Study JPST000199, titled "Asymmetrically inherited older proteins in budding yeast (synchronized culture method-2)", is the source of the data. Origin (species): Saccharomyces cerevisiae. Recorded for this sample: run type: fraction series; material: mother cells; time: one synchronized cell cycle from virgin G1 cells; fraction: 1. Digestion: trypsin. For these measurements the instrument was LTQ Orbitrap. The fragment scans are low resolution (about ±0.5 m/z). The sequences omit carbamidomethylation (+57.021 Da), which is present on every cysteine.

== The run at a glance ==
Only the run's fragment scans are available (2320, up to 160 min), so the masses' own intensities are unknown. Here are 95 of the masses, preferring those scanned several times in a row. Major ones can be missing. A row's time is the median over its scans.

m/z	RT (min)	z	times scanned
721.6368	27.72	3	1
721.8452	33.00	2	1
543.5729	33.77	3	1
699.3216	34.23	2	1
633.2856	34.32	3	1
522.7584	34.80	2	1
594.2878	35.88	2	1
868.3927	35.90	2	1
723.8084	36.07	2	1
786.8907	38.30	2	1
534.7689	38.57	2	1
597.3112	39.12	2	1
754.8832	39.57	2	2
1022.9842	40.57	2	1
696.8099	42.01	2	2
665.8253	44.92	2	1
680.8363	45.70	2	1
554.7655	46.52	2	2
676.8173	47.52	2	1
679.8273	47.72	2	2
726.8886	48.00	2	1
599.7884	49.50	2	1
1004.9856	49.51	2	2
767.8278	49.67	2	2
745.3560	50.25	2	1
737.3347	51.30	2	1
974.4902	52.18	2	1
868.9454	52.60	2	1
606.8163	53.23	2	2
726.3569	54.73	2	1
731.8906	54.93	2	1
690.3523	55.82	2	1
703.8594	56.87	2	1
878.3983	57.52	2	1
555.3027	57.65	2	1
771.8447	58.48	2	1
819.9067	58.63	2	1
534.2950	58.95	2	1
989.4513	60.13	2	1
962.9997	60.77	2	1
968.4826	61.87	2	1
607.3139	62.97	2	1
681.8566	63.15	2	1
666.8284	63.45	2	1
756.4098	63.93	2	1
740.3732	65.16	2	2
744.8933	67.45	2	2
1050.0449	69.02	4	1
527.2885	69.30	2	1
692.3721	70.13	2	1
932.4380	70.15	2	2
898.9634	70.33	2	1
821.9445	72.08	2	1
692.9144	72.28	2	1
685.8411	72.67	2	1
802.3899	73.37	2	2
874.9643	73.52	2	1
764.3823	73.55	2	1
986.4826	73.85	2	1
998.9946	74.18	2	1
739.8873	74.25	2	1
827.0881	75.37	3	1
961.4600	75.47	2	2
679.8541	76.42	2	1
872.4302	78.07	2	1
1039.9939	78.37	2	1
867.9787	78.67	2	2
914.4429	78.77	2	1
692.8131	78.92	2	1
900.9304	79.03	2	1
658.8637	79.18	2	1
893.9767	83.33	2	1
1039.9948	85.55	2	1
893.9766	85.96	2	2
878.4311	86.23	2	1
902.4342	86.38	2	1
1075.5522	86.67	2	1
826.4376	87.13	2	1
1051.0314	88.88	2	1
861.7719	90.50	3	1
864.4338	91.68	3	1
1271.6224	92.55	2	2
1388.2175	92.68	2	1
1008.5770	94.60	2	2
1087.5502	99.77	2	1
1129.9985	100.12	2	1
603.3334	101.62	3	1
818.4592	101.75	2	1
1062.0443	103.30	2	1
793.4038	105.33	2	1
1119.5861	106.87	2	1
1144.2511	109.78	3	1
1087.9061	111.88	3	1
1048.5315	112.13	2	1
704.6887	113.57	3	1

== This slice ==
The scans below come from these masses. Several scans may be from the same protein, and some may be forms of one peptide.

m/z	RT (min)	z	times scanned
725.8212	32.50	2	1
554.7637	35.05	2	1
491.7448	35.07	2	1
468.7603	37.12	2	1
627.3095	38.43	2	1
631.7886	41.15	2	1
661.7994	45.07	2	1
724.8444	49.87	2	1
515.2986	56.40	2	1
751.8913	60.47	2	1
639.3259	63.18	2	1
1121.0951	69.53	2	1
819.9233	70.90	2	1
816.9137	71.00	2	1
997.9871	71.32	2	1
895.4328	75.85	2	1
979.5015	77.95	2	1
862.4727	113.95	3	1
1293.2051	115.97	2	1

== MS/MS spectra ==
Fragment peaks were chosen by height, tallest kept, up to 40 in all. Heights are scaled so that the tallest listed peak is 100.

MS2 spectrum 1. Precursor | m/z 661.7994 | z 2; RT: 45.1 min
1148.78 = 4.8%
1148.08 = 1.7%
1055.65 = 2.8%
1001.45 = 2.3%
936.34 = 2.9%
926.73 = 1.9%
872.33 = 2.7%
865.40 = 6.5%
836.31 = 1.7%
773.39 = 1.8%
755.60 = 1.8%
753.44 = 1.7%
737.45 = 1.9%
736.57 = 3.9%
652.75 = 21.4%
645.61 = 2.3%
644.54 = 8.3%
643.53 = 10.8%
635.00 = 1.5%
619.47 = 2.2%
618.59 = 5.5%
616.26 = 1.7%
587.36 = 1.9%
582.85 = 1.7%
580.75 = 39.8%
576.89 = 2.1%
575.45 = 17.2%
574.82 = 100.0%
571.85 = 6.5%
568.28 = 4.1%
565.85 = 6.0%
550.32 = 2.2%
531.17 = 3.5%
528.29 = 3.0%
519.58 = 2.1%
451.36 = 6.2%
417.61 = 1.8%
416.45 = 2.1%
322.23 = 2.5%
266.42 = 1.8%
Peak identities:
322.23	y2
451.36	y3
550.32	y4
736.57	y6
865.40	y7
936.34	y8
574.82	y10 2+
618.59	y11 2+
587.36	b6
773.39	b8
872.33	b9
1001.45	b10
652.75	p-H2O 2+
737.45	y6 iso1
Potential peptides:
#1 SSPDAEDAVEFR [secure]
Protein: MAP-homologous protein 1 (MHP1, P43638)

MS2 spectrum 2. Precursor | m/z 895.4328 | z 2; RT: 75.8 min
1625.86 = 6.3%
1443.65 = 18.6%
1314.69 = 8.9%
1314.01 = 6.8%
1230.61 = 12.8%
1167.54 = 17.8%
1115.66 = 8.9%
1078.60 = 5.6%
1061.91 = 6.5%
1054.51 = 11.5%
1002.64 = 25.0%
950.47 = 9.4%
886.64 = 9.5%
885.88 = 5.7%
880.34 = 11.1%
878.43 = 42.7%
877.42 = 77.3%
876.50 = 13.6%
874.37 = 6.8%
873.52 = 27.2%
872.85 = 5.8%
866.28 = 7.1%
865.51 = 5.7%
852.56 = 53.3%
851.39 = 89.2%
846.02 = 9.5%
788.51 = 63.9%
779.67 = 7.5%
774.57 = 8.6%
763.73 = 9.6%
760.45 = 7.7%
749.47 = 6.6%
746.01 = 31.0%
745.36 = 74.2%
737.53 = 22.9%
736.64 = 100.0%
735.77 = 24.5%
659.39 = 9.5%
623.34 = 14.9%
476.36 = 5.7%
Peak identities:
476.36	y4
623.34	y5
736.64	y6
873.52	y7
1002.64	y8
1115.66	y9
1230.61	y10
745.36	y12 2+
846.02	y14 2+
1054.51	b9
1167.54	b10
1314.69	b11
1443.65	b12
1625.86	b14-H2O
760.45	a7
788.51	y13 2+ or b7
886.64	p-H2O 2+
737.53	y6 iso1
874.37	y7 iso1
Potential peptides:
#1 VDSEEDIEHIFETVK [secure]
Protein: Urea amidolyase (DUR1,2, P32528)

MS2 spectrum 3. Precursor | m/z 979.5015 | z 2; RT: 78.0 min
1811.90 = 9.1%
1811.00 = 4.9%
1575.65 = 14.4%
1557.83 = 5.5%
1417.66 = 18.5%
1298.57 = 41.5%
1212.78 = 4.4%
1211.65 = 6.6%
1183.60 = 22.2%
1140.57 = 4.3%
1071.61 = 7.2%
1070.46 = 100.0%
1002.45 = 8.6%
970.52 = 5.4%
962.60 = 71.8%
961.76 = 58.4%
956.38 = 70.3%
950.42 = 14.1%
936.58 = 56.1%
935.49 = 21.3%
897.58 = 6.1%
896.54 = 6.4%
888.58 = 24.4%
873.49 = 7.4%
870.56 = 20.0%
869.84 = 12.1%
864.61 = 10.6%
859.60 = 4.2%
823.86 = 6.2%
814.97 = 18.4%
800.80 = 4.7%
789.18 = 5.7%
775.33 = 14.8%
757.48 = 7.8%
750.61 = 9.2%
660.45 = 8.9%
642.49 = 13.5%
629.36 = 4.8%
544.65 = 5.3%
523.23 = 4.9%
Peak identities:
750.61	y6
962.60	y8
1417.66	y12
1575.65	y14
823.86	y15 2+
873.49	y16 2+
1557.83	y14-H2O
814.97	y15-H2O 2+
523.23	b6-H2O
864.61	b9-H2O
970.52	p-H2O 2+
Potential peptides:
#1 VIVAGTLDINPDDDYGFK(+6) [probable]
Protein: Fatty acid synthase subunit beta (FAS1, P07149)

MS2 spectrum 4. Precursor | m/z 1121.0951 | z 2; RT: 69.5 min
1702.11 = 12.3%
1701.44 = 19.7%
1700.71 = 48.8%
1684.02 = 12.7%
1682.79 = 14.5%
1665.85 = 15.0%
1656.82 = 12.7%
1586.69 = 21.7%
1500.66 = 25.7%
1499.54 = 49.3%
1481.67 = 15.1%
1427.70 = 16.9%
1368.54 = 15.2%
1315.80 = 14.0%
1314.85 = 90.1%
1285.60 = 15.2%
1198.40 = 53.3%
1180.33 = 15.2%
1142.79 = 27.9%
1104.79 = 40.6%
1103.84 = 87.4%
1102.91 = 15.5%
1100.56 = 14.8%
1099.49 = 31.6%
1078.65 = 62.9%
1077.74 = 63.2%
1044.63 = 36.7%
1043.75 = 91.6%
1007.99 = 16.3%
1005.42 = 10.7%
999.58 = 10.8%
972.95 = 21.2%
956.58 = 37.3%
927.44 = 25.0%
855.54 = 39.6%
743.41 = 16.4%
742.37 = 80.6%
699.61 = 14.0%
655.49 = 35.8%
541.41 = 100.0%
Peak identities:
541.41	y5
655.49	y6
742.37	y7
855.54	y8
956.58	y9
1043.75	y10
1142.79	y11
1314.85	y13
1427.70	y14
972.95	y19 2+
1007.99	y20 2+
927.44	b9
1099.49	b11
1198.40	b12
1285.60	b13
1499.54	b15
1586.69	b16
1700.71	b17
1368.54	b14-H2O
1481.67	b15-H2O
1682.79	b17-H2O
743.41	y7 iso1
1044.63	y10 iso1
1100.56	b11 iso1
1315.80	y13 iso1
1500.66	b15 iso1
Potential peptides:
#1 ILAGESDQLGDVSTLSNPGIVR [secure]
Protein: Acetyl-coenzyme A synthetase 1 (ACS1, Q01574)

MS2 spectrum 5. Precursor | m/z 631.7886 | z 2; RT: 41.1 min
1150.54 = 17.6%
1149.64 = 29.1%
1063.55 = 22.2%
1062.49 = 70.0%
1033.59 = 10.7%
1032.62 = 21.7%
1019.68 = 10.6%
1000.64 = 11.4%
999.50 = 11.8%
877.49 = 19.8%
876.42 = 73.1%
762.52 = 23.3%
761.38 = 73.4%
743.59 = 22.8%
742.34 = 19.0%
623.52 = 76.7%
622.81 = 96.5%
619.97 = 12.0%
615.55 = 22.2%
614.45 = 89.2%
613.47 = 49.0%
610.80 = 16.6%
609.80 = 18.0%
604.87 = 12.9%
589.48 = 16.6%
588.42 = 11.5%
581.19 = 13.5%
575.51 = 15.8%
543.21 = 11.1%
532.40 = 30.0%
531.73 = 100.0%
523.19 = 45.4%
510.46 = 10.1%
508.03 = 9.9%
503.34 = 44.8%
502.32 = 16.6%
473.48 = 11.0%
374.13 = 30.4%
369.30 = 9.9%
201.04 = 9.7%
Peak identities:
374.13	y3
503.34	y4
761.38	y6
876.42	y7
1062.49	y8
531.73	y8 2+
1149.64	y9
575.51	y9 2+
201.04	b2
502.32	b4
369.30	b3-H2O
742.34	b6-H2O
999.50	b8-H2O
622.81	p-H2O 2+
762.52	y6 iso1
877.49	y7 iso1
1063.55	y8 iso1
1150.54	y9 iso1
Potential peptides:
#1 ISWDEEEQAR [secure]
Protein: SIT4-associating protein SAP185 (SAP185, P40856)

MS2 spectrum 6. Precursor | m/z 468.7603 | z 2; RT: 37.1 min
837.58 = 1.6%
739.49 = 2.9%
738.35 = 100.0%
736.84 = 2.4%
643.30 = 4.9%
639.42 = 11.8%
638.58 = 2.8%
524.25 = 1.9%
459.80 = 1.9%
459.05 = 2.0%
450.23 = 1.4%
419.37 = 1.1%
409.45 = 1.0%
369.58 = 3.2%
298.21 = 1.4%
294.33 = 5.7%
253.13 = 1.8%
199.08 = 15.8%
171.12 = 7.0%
Peak identities:
294.33	y2
639.42	y5
738.35	y6
369.58	y6 2+
199.08	b2
298.21	b3
643.30	b6
171.12	a2
739.49	y6 iso1
Potential peptides:
#1 VVVDDDLR(+6) [secure]
Protein: Sedoheptulose 1,7-bisphosphatase (SHB17, P36136)

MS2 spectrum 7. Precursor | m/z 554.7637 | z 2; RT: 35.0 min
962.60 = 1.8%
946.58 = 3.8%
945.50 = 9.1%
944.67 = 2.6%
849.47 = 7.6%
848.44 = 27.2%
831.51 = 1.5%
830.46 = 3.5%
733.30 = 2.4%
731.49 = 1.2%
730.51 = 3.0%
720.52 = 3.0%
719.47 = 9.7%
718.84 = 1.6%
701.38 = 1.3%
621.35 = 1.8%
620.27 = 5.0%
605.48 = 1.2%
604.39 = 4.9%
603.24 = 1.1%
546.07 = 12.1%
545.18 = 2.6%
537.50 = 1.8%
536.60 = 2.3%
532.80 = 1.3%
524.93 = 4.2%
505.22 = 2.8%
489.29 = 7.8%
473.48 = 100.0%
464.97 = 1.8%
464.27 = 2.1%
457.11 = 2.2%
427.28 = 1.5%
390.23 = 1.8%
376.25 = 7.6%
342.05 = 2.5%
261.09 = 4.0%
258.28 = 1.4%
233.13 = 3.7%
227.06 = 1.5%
Peak identities:
376.25	y3
489.29	y4
604.39	y5
719.47	y6
848.44	y7
945.50	y8
473.48	y8 2+
261.09	b2
390.23	b3
505.22	b4
620.27	b5
733.30	b6
830.46	y7-H2O
464.27	y8-H2O 2+
233.13	a2
546.07	p-H2O 2+
605.48	y5 iso1
621.35	b5 iso1
720.52	y6 iso1
831.51	y7-H2O iso1
849.47	y7 iso1
946.58	y8 iso1
Potential peptides:
#1 YPEDDITQK [secure]
Protein: Probable dipeptidyl peptidase 3 (YOL057W, Q08225)

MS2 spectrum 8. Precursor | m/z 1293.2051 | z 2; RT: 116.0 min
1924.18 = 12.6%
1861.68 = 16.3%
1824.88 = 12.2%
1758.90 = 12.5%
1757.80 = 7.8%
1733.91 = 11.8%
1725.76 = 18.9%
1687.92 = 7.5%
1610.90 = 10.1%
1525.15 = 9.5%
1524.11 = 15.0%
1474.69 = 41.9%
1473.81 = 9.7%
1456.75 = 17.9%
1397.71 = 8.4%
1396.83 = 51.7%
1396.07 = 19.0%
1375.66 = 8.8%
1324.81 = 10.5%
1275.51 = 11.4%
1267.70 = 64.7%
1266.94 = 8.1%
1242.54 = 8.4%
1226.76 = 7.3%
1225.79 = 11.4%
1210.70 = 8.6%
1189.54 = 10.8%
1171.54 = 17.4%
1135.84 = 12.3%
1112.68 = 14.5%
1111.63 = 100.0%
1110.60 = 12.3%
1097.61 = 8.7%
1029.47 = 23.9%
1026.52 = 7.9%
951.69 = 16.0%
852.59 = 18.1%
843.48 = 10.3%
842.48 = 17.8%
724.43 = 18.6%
Peak identities:
852.59	y8
951.69	y9
1733.91	b17
1026.52	y20-H2O 2+
1097.61	a11
1924.18	b19-H2O or y19-H2O
Potential peptides:
#1 STTIIQTVSPPSPPLDVHATPLASR [uncertain]
Protein: Homeobox protein YOX1 (YOX1, P34161), if the peptide is right

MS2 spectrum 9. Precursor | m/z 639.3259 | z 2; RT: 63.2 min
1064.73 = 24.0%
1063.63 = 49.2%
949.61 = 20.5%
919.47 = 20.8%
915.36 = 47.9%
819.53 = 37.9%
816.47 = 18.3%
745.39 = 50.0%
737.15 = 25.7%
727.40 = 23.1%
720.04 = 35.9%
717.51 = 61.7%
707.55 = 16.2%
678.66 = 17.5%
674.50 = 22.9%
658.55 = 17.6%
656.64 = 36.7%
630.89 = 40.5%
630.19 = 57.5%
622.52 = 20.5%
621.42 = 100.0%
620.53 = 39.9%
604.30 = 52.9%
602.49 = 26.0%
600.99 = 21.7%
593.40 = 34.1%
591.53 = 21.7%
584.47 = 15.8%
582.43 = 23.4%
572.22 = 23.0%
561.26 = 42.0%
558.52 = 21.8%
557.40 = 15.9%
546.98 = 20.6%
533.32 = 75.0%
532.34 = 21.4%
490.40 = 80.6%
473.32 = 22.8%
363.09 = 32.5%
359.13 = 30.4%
Peak identities:
363.09	y3
533.32	y5
604.30	y6
717.51	y7
359.13	y7 2+
816.47	y8
1063.63	y10
532.34	y10 2+
561.26	b5
674.50	b6
745.39	b7
915.36	b9
727.40	b7-H2O
630.19	p-H2O 2+
1064.73	y10 iso1
Potential peptides:
#1 DVSCVIAGLDTK [secure]
Protein: 4-nitrophenylphosphatase (PHO13, P19881)

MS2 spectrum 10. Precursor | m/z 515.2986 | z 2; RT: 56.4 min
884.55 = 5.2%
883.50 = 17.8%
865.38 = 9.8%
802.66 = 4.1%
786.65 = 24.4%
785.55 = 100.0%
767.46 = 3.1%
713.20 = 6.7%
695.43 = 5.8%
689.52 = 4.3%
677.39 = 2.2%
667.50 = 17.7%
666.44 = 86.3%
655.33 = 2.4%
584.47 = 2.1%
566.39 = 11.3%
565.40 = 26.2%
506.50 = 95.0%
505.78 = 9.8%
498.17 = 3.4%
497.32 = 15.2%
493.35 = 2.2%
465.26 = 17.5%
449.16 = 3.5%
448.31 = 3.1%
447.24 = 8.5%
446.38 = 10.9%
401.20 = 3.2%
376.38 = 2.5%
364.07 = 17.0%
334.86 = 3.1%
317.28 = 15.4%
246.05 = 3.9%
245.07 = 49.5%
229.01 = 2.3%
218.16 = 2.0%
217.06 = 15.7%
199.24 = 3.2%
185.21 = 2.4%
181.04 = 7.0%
Peak identities: none
Potential peptides: not identified

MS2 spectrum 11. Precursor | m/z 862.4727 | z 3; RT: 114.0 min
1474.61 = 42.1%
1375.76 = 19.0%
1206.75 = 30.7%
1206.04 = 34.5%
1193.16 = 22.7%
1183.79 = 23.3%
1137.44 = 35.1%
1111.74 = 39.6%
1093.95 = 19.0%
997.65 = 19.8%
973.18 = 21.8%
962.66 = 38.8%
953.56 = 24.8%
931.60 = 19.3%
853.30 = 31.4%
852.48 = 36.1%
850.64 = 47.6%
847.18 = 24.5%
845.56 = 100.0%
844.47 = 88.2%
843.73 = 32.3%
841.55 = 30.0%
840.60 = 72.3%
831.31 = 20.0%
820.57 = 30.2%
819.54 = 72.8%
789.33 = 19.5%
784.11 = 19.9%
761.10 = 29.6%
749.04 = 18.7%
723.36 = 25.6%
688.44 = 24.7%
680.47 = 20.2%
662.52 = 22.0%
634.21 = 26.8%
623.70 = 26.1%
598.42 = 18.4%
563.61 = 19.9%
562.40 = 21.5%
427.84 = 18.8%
Peak identities:
852.48	y8
844.47	b8
931.60	b9
1206.04	b24 2+
962.66	b19-H2O 2+ or y19-H2O 2+
Potential peptides:
#1 STTIIQTVSPPSPPLDVHATPLASR [uncertain]
Protein: Homeobox protein YOX1 (YOX1, P34161), if the peptide is right

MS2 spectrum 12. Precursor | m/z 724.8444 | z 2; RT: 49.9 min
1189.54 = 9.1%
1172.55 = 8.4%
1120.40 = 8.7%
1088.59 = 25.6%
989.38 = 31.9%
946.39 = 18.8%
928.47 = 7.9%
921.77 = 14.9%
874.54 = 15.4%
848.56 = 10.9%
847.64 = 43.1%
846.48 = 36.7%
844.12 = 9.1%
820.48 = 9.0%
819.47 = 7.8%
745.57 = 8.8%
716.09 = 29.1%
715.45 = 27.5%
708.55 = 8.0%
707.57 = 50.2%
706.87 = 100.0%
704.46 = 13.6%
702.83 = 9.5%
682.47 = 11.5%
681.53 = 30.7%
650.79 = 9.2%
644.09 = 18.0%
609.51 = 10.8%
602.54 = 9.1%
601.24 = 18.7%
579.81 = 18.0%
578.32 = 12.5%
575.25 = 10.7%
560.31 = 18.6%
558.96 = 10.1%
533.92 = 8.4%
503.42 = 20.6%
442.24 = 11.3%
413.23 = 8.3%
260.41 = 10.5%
Peak identities:
260.41	y2
503.42	y4
745.57	y6
874.54	y7
989.38	y8
1088.59	y9
609.51	y10 2+
575.25	b6
704.46	b7
946.39	b9
1189.54	b11
442.24	b5-H2O
928.47	b9-H2O
1172.55	b11-NH3
716.09	p-H2O 2+
Potential peptides:
#1 GSSEVDEEINEIK [secure]
Protein: Monothiol glutaredoxin-6 (GRX6, Q12438)

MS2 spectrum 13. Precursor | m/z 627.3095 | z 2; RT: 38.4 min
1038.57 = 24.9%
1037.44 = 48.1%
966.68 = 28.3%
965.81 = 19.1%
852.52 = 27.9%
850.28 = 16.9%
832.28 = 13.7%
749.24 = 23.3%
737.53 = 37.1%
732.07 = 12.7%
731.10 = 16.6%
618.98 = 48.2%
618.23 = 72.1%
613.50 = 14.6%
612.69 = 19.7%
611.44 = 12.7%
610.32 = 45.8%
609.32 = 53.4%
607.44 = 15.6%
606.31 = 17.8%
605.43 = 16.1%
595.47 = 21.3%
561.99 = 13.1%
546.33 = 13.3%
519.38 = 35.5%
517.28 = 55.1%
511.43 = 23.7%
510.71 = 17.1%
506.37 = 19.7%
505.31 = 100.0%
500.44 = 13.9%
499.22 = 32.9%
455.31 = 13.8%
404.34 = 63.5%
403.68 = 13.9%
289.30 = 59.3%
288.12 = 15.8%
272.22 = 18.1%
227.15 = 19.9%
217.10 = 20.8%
Peak identities:
511.43	y4
737.53	y6
852.52	y7
966.68	y8
1037.44	y9
519.38	y9 2+
217.10	b2
288.12	b3
517.28	b5
606.31	y5-H2O
499.22	b5-H2O
618.23	p-H2O 2+
1038.57	y9 iso1
Potential peptides:
#1 SEANDILTDNR(+6) [secure]
Protein: Ribosomal RNA-processing protein 9 (RRP9, Q06506)

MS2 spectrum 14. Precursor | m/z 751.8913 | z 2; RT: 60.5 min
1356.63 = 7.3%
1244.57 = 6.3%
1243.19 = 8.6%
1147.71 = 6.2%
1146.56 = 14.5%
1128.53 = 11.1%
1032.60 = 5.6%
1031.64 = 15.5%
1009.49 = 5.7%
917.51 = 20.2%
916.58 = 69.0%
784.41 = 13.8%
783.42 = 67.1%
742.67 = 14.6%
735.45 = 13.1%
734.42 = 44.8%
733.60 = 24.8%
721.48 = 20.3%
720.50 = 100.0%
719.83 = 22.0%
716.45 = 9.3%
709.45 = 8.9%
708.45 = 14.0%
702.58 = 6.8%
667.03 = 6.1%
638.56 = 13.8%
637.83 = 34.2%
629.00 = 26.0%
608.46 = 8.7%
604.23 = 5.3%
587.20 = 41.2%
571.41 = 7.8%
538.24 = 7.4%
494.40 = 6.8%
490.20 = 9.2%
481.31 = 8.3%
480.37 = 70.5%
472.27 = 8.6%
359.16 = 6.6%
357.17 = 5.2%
Peak identities:
494.40	y4
720.50	y6
916.58	y8
1031.64	y9
1146.56	y10
637.83	y11 2+
357.17	b3
472.27	b4
587.20	b5
783.42	b7
1009.49	b9
629.00	y11-H2O 2+
721.48	y6 iso1
784.41	b7 iso1
917.51	y8 iso1
1032.60	y9 iso1
1147.71	y10 iso1
Potential peptides:
#1 VEQDDPVPELDIK(+6) [secure]
Protein: Dolichyl-phosphate-mannose--protein mannosyltransferase 1 (PMT1, P33775)

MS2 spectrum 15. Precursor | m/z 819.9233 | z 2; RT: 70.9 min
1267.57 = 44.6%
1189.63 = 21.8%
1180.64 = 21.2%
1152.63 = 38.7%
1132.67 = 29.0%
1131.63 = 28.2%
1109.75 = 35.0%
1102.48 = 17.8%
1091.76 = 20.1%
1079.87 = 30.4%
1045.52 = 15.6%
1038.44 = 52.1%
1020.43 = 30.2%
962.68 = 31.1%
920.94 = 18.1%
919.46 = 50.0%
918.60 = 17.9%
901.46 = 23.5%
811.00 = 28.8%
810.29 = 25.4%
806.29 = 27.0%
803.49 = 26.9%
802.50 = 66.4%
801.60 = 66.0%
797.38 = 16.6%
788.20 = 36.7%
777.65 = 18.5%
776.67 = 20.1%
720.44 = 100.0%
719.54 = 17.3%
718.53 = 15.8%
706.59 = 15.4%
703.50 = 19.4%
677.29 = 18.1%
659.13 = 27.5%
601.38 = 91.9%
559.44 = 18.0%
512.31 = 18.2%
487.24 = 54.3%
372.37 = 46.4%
Peak identities:
720.44	y6
962.68	y8
1109.75	y9
1180.64	y10
677.29	b6
806.29	b7
919.46	b8
703.50	y6-NH3
512.31	b5-H2O
659.13	b6-H2O
901.46	b8-H2O
811.00	p-H2O 2+
Potential peptides:
#1 EISEAFEILNDPQK(+6) [probable]
Protein: Protein SIS1 (SIS1, P25294)

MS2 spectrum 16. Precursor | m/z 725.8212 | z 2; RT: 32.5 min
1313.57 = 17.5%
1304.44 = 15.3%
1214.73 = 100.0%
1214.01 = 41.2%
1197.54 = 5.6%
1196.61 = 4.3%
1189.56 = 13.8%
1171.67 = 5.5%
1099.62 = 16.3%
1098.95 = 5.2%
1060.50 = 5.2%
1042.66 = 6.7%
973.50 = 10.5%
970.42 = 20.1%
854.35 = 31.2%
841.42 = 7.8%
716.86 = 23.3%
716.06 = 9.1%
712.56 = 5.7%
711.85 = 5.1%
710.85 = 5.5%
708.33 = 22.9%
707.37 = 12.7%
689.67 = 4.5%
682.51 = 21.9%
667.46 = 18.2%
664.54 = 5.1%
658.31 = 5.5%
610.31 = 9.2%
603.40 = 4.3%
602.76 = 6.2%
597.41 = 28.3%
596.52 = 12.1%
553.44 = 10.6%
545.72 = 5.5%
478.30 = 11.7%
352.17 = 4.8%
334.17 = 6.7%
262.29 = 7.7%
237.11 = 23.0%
Peak identities:
597.41	y5
712.56	y6
841.42	y7
970.42	y8
1099.62	y9
1214.73	y10
1313.57	y11
237.11	b2
352.17	b3
610.31	b5
854.35	b7
1196.61	y10-H2O
1197.54	y10-NH3
334.17	b3-H2O
716.86	p-H2O 2+
Potential peptides:
#1 HVDEEEDLSEDK(+6) [secure]
Protein: Chromatin structure-remodeling complex subunit RSC7 (NPL6, P32832)

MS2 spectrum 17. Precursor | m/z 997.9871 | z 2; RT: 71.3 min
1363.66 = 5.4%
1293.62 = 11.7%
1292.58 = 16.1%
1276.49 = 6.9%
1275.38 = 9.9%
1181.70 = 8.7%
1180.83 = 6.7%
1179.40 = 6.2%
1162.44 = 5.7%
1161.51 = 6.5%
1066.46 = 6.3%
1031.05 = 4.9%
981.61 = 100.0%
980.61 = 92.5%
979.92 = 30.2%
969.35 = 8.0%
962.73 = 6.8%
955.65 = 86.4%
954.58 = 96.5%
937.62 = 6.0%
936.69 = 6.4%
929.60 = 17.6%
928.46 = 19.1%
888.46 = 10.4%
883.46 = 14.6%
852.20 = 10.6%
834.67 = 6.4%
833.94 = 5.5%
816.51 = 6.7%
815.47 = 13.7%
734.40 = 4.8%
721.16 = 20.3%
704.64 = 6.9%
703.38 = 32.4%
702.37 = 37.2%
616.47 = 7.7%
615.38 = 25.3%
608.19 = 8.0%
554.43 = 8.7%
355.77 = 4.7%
Peak identities:
1181.70	y10
734.40	y6-NH3
883.46	b9-H2O
1363.66	a13
Potential peptides:
#1 IMDQGGLVSDDIM(ox)VNMIK [uncertain]
#2 ENVNYMDSIIISPDAGGAK isolated at M+1 [outside chance]
#3 IMDQGGLVSDDIMVNM(ox)IK [outside chance]
Protein: Adenylate kinase (ADK1, P07170), if the peptide is right

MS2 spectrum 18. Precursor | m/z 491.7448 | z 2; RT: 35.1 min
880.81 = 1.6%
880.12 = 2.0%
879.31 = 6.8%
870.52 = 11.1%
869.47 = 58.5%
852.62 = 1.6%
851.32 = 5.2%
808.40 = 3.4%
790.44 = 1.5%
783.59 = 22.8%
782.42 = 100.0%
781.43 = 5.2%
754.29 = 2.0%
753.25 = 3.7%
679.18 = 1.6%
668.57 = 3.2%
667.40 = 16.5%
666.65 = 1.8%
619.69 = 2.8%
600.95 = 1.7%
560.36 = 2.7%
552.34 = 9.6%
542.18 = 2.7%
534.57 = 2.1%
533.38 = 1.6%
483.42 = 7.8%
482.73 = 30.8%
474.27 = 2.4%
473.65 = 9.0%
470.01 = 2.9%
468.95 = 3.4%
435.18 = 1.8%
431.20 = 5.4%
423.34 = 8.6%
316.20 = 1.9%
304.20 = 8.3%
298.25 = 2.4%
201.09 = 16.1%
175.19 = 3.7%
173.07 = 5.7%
Peak identities:
423.34	y3
552.34	y4
667.40	y5
782.42	y6
869.47	y7
201.09	b2
316.20	b3
431.20	b4
560.36	b5
298.25	b3-H2O
542.18	b5-H2O
173.07	a2
482.73	p-H2O 2+
668.57	y5 iso1
783.59	y6 iso1
870.52	y7 iso1
Potential peptides:
#1 ISDDELER(+6) [secure]
Protein: DNA-directed RNA polymerase II subunit RPB4 (RPB4, P20433)

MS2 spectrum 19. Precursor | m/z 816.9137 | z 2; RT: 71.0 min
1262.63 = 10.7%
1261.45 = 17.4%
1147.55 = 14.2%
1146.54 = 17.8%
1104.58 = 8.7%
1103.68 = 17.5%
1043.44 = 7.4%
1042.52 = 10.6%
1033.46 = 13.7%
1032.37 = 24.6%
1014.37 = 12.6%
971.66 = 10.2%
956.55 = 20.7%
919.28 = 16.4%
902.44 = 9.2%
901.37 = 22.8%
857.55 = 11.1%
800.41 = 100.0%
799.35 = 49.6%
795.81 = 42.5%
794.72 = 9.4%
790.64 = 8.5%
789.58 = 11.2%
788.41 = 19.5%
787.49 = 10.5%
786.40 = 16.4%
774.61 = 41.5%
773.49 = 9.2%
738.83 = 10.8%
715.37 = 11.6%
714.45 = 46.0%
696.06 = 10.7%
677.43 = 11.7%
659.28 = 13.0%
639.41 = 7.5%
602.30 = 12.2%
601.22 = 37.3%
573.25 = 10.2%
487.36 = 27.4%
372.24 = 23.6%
Compared with scan 15, the neutral mass is about 6.02 Da lighter. Recurring here: that scan's b6 and b8. Moved by the same mass: that scan's y6 to 714.45, y8 to 956.55, y9 to 1103.68.
Peak identities:
372.24	y3
487.36	y4
601.22	y5
714.45	y6
956.55	y8
1103.68	y9
696.06	y12 2+
677.43	b6
919.28	b8
1032.37	b9
1146.54	b10
1261.45	b11
659.28	b6-H2O
788.41	b7-H2O
901.37	b8-H2O
602.30	y5 iso1
715.37	y6 iso1
789.58	b7-H2O iso1
902.44	b8-H2O iso1
1033.46	b9 iso1
1104.58	y9 iso1
1147.55	b10 iso1
1262.63	b11 iso1
Potential peptides:
#1 EISEAFEILNDPQK [secure]
Protein: Protein SIS1 (SIS1, P25294)

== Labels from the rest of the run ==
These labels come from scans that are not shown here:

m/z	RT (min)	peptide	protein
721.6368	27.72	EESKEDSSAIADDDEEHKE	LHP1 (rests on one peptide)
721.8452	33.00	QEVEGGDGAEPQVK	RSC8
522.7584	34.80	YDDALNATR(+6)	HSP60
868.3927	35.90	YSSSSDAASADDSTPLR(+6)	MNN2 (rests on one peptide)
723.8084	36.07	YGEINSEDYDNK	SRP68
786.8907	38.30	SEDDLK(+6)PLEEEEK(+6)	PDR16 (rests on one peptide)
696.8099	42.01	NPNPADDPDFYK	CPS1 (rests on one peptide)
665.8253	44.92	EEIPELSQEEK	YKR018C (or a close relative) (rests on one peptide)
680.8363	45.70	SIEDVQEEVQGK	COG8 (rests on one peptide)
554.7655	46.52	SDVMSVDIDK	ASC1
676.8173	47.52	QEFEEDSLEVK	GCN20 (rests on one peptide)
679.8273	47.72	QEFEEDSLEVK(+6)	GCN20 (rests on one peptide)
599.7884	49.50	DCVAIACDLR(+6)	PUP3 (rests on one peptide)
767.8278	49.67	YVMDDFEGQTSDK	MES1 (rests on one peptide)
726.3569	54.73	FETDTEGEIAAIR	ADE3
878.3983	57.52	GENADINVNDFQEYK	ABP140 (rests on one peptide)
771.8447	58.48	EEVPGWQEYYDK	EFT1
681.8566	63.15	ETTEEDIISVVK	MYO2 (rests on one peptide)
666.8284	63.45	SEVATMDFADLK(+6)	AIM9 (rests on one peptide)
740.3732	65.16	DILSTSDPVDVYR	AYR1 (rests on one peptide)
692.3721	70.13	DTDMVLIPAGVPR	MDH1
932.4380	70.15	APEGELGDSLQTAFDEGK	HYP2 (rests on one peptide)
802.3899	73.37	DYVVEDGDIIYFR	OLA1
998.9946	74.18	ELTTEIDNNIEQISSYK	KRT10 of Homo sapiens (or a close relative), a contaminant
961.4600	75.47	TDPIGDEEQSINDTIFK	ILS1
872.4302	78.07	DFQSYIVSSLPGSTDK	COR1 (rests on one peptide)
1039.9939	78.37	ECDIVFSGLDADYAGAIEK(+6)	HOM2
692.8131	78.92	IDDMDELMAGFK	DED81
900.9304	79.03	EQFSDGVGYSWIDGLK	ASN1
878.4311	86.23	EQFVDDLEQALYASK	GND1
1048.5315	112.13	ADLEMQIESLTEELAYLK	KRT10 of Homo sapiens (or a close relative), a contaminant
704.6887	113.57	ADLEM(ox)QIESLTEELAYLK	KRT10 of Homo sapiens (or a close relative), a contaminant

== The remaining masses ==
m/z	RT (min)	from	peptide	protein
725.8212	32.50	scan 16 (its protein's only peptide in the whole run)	HVDEEEDLSEDK(+6)	NPL6 (rests on one peptide)
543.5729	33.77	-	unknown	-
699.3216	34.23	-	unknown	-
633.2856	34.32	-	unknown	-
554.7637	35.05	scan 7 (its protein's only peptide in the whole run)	YPEDDITQK	YOL057W (rests on one peptide)
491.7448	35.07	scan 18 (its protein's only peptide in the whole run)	ISDDELER(+6)	RPB4 (rests on one peptide)
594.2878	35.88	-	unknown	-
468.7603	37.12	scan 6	VVVDDDLR(+6)	SHB17
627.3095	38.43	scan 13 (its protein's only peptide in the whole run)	SEANDILTDNR(+6)	RRP9 (rests on one peptide)
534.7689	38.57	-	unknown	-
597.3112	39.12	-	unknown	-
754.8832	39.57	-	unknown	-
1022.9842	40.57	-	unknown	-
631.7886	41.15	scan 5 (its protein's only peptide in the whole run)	ISWDEEEQAR	SAP185 (rests on one peptide)
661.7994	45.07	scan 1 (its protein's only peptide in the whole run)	SSPDAEDAVEFR	MHP1 (rests on one peptide)
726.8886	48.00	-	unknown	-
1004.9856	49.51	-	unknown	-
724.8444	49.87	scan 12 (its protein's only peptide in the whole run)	GSSEVDEEINEIK	GRX6 (rests on one peptide)
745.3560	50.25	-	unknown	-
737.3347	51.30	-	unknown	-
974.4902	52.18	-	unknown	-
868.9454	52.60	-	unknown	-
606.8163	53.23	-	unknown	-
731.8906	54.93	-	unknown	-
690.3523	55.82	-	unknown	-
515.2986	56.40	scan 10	unknown	-
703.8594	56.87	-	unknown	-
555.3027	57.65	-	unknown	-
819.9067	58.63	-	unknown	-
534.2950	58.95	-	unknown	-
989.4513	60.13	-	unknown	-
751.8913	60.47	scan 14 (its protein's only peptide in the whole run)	VEQDDPVPELDIK(+6)	PMT1 (rests on one peptide)
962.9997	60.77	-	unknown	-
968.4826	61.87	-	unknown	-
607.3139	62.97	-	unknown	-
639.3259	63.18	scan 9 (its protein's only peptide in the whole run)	DVSCVIAGLDTK	PHO13 (rests on one peptide)
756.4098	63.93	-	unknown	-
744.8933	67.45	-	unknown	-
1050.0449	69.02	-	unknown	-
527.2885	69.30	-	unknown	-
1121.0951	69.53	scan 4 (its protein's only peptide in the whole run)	ILAGESDQLGDVSTLSNPGIVR	ACS1 (rests on one peptide)
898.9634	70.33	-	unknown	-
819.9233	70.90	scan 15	EISEAFEILNDPQK(+6)	SIS1
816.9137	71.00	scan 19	EISEAFEILNDPQK	SIS1
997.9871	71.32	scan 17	IMDQGGLVSDDIM(ox)VNMIK (uncertain)	ADK1, if the peptide is right
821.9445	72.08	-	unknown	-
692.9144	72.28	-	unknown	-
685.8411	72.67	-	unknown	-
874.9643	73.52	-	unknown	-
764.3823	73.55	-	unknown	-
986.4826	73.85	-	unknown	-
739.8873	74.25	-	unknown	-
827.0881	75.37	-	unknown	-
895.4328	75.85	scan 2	VDSEEDIEHIFETVK	DUR1,2
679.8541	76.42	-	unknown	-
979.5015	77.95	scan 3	VIVAGTLDINPDDDYGFK(+6)	FAS1
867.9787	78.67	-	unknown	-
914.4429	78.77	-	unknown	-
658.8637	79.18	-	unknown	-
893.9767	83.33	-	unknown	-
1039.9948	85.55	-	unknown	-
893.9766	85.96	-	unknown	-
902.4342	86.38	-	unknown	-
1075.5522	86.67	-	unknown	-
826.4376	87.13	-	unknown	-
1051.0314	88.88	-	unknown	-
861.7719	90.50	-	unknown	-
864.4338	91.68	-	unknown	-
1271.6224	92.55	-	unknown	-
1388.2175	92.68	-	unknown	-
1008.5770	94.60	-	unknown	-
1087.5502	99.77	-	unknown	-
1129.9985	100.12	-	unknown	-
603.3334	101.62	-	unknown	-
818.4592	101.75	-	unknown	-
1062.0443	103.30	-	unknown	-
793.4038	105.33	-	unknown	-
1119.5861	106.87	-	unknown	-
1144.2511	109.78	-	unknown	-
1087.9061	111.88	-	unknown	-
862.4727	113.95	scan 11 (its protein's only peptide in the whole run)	STTIIQTVSPPSPPLDVHATPLASR (uncertain)	YOX1, if the peptide is right (rests on one peptide)
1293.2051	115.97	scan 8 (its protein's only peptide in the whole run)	STTIIQTVSPPSPPLDVHATPLASR (uncertain)	YOX1, if the peptide is right (rests on one peptide)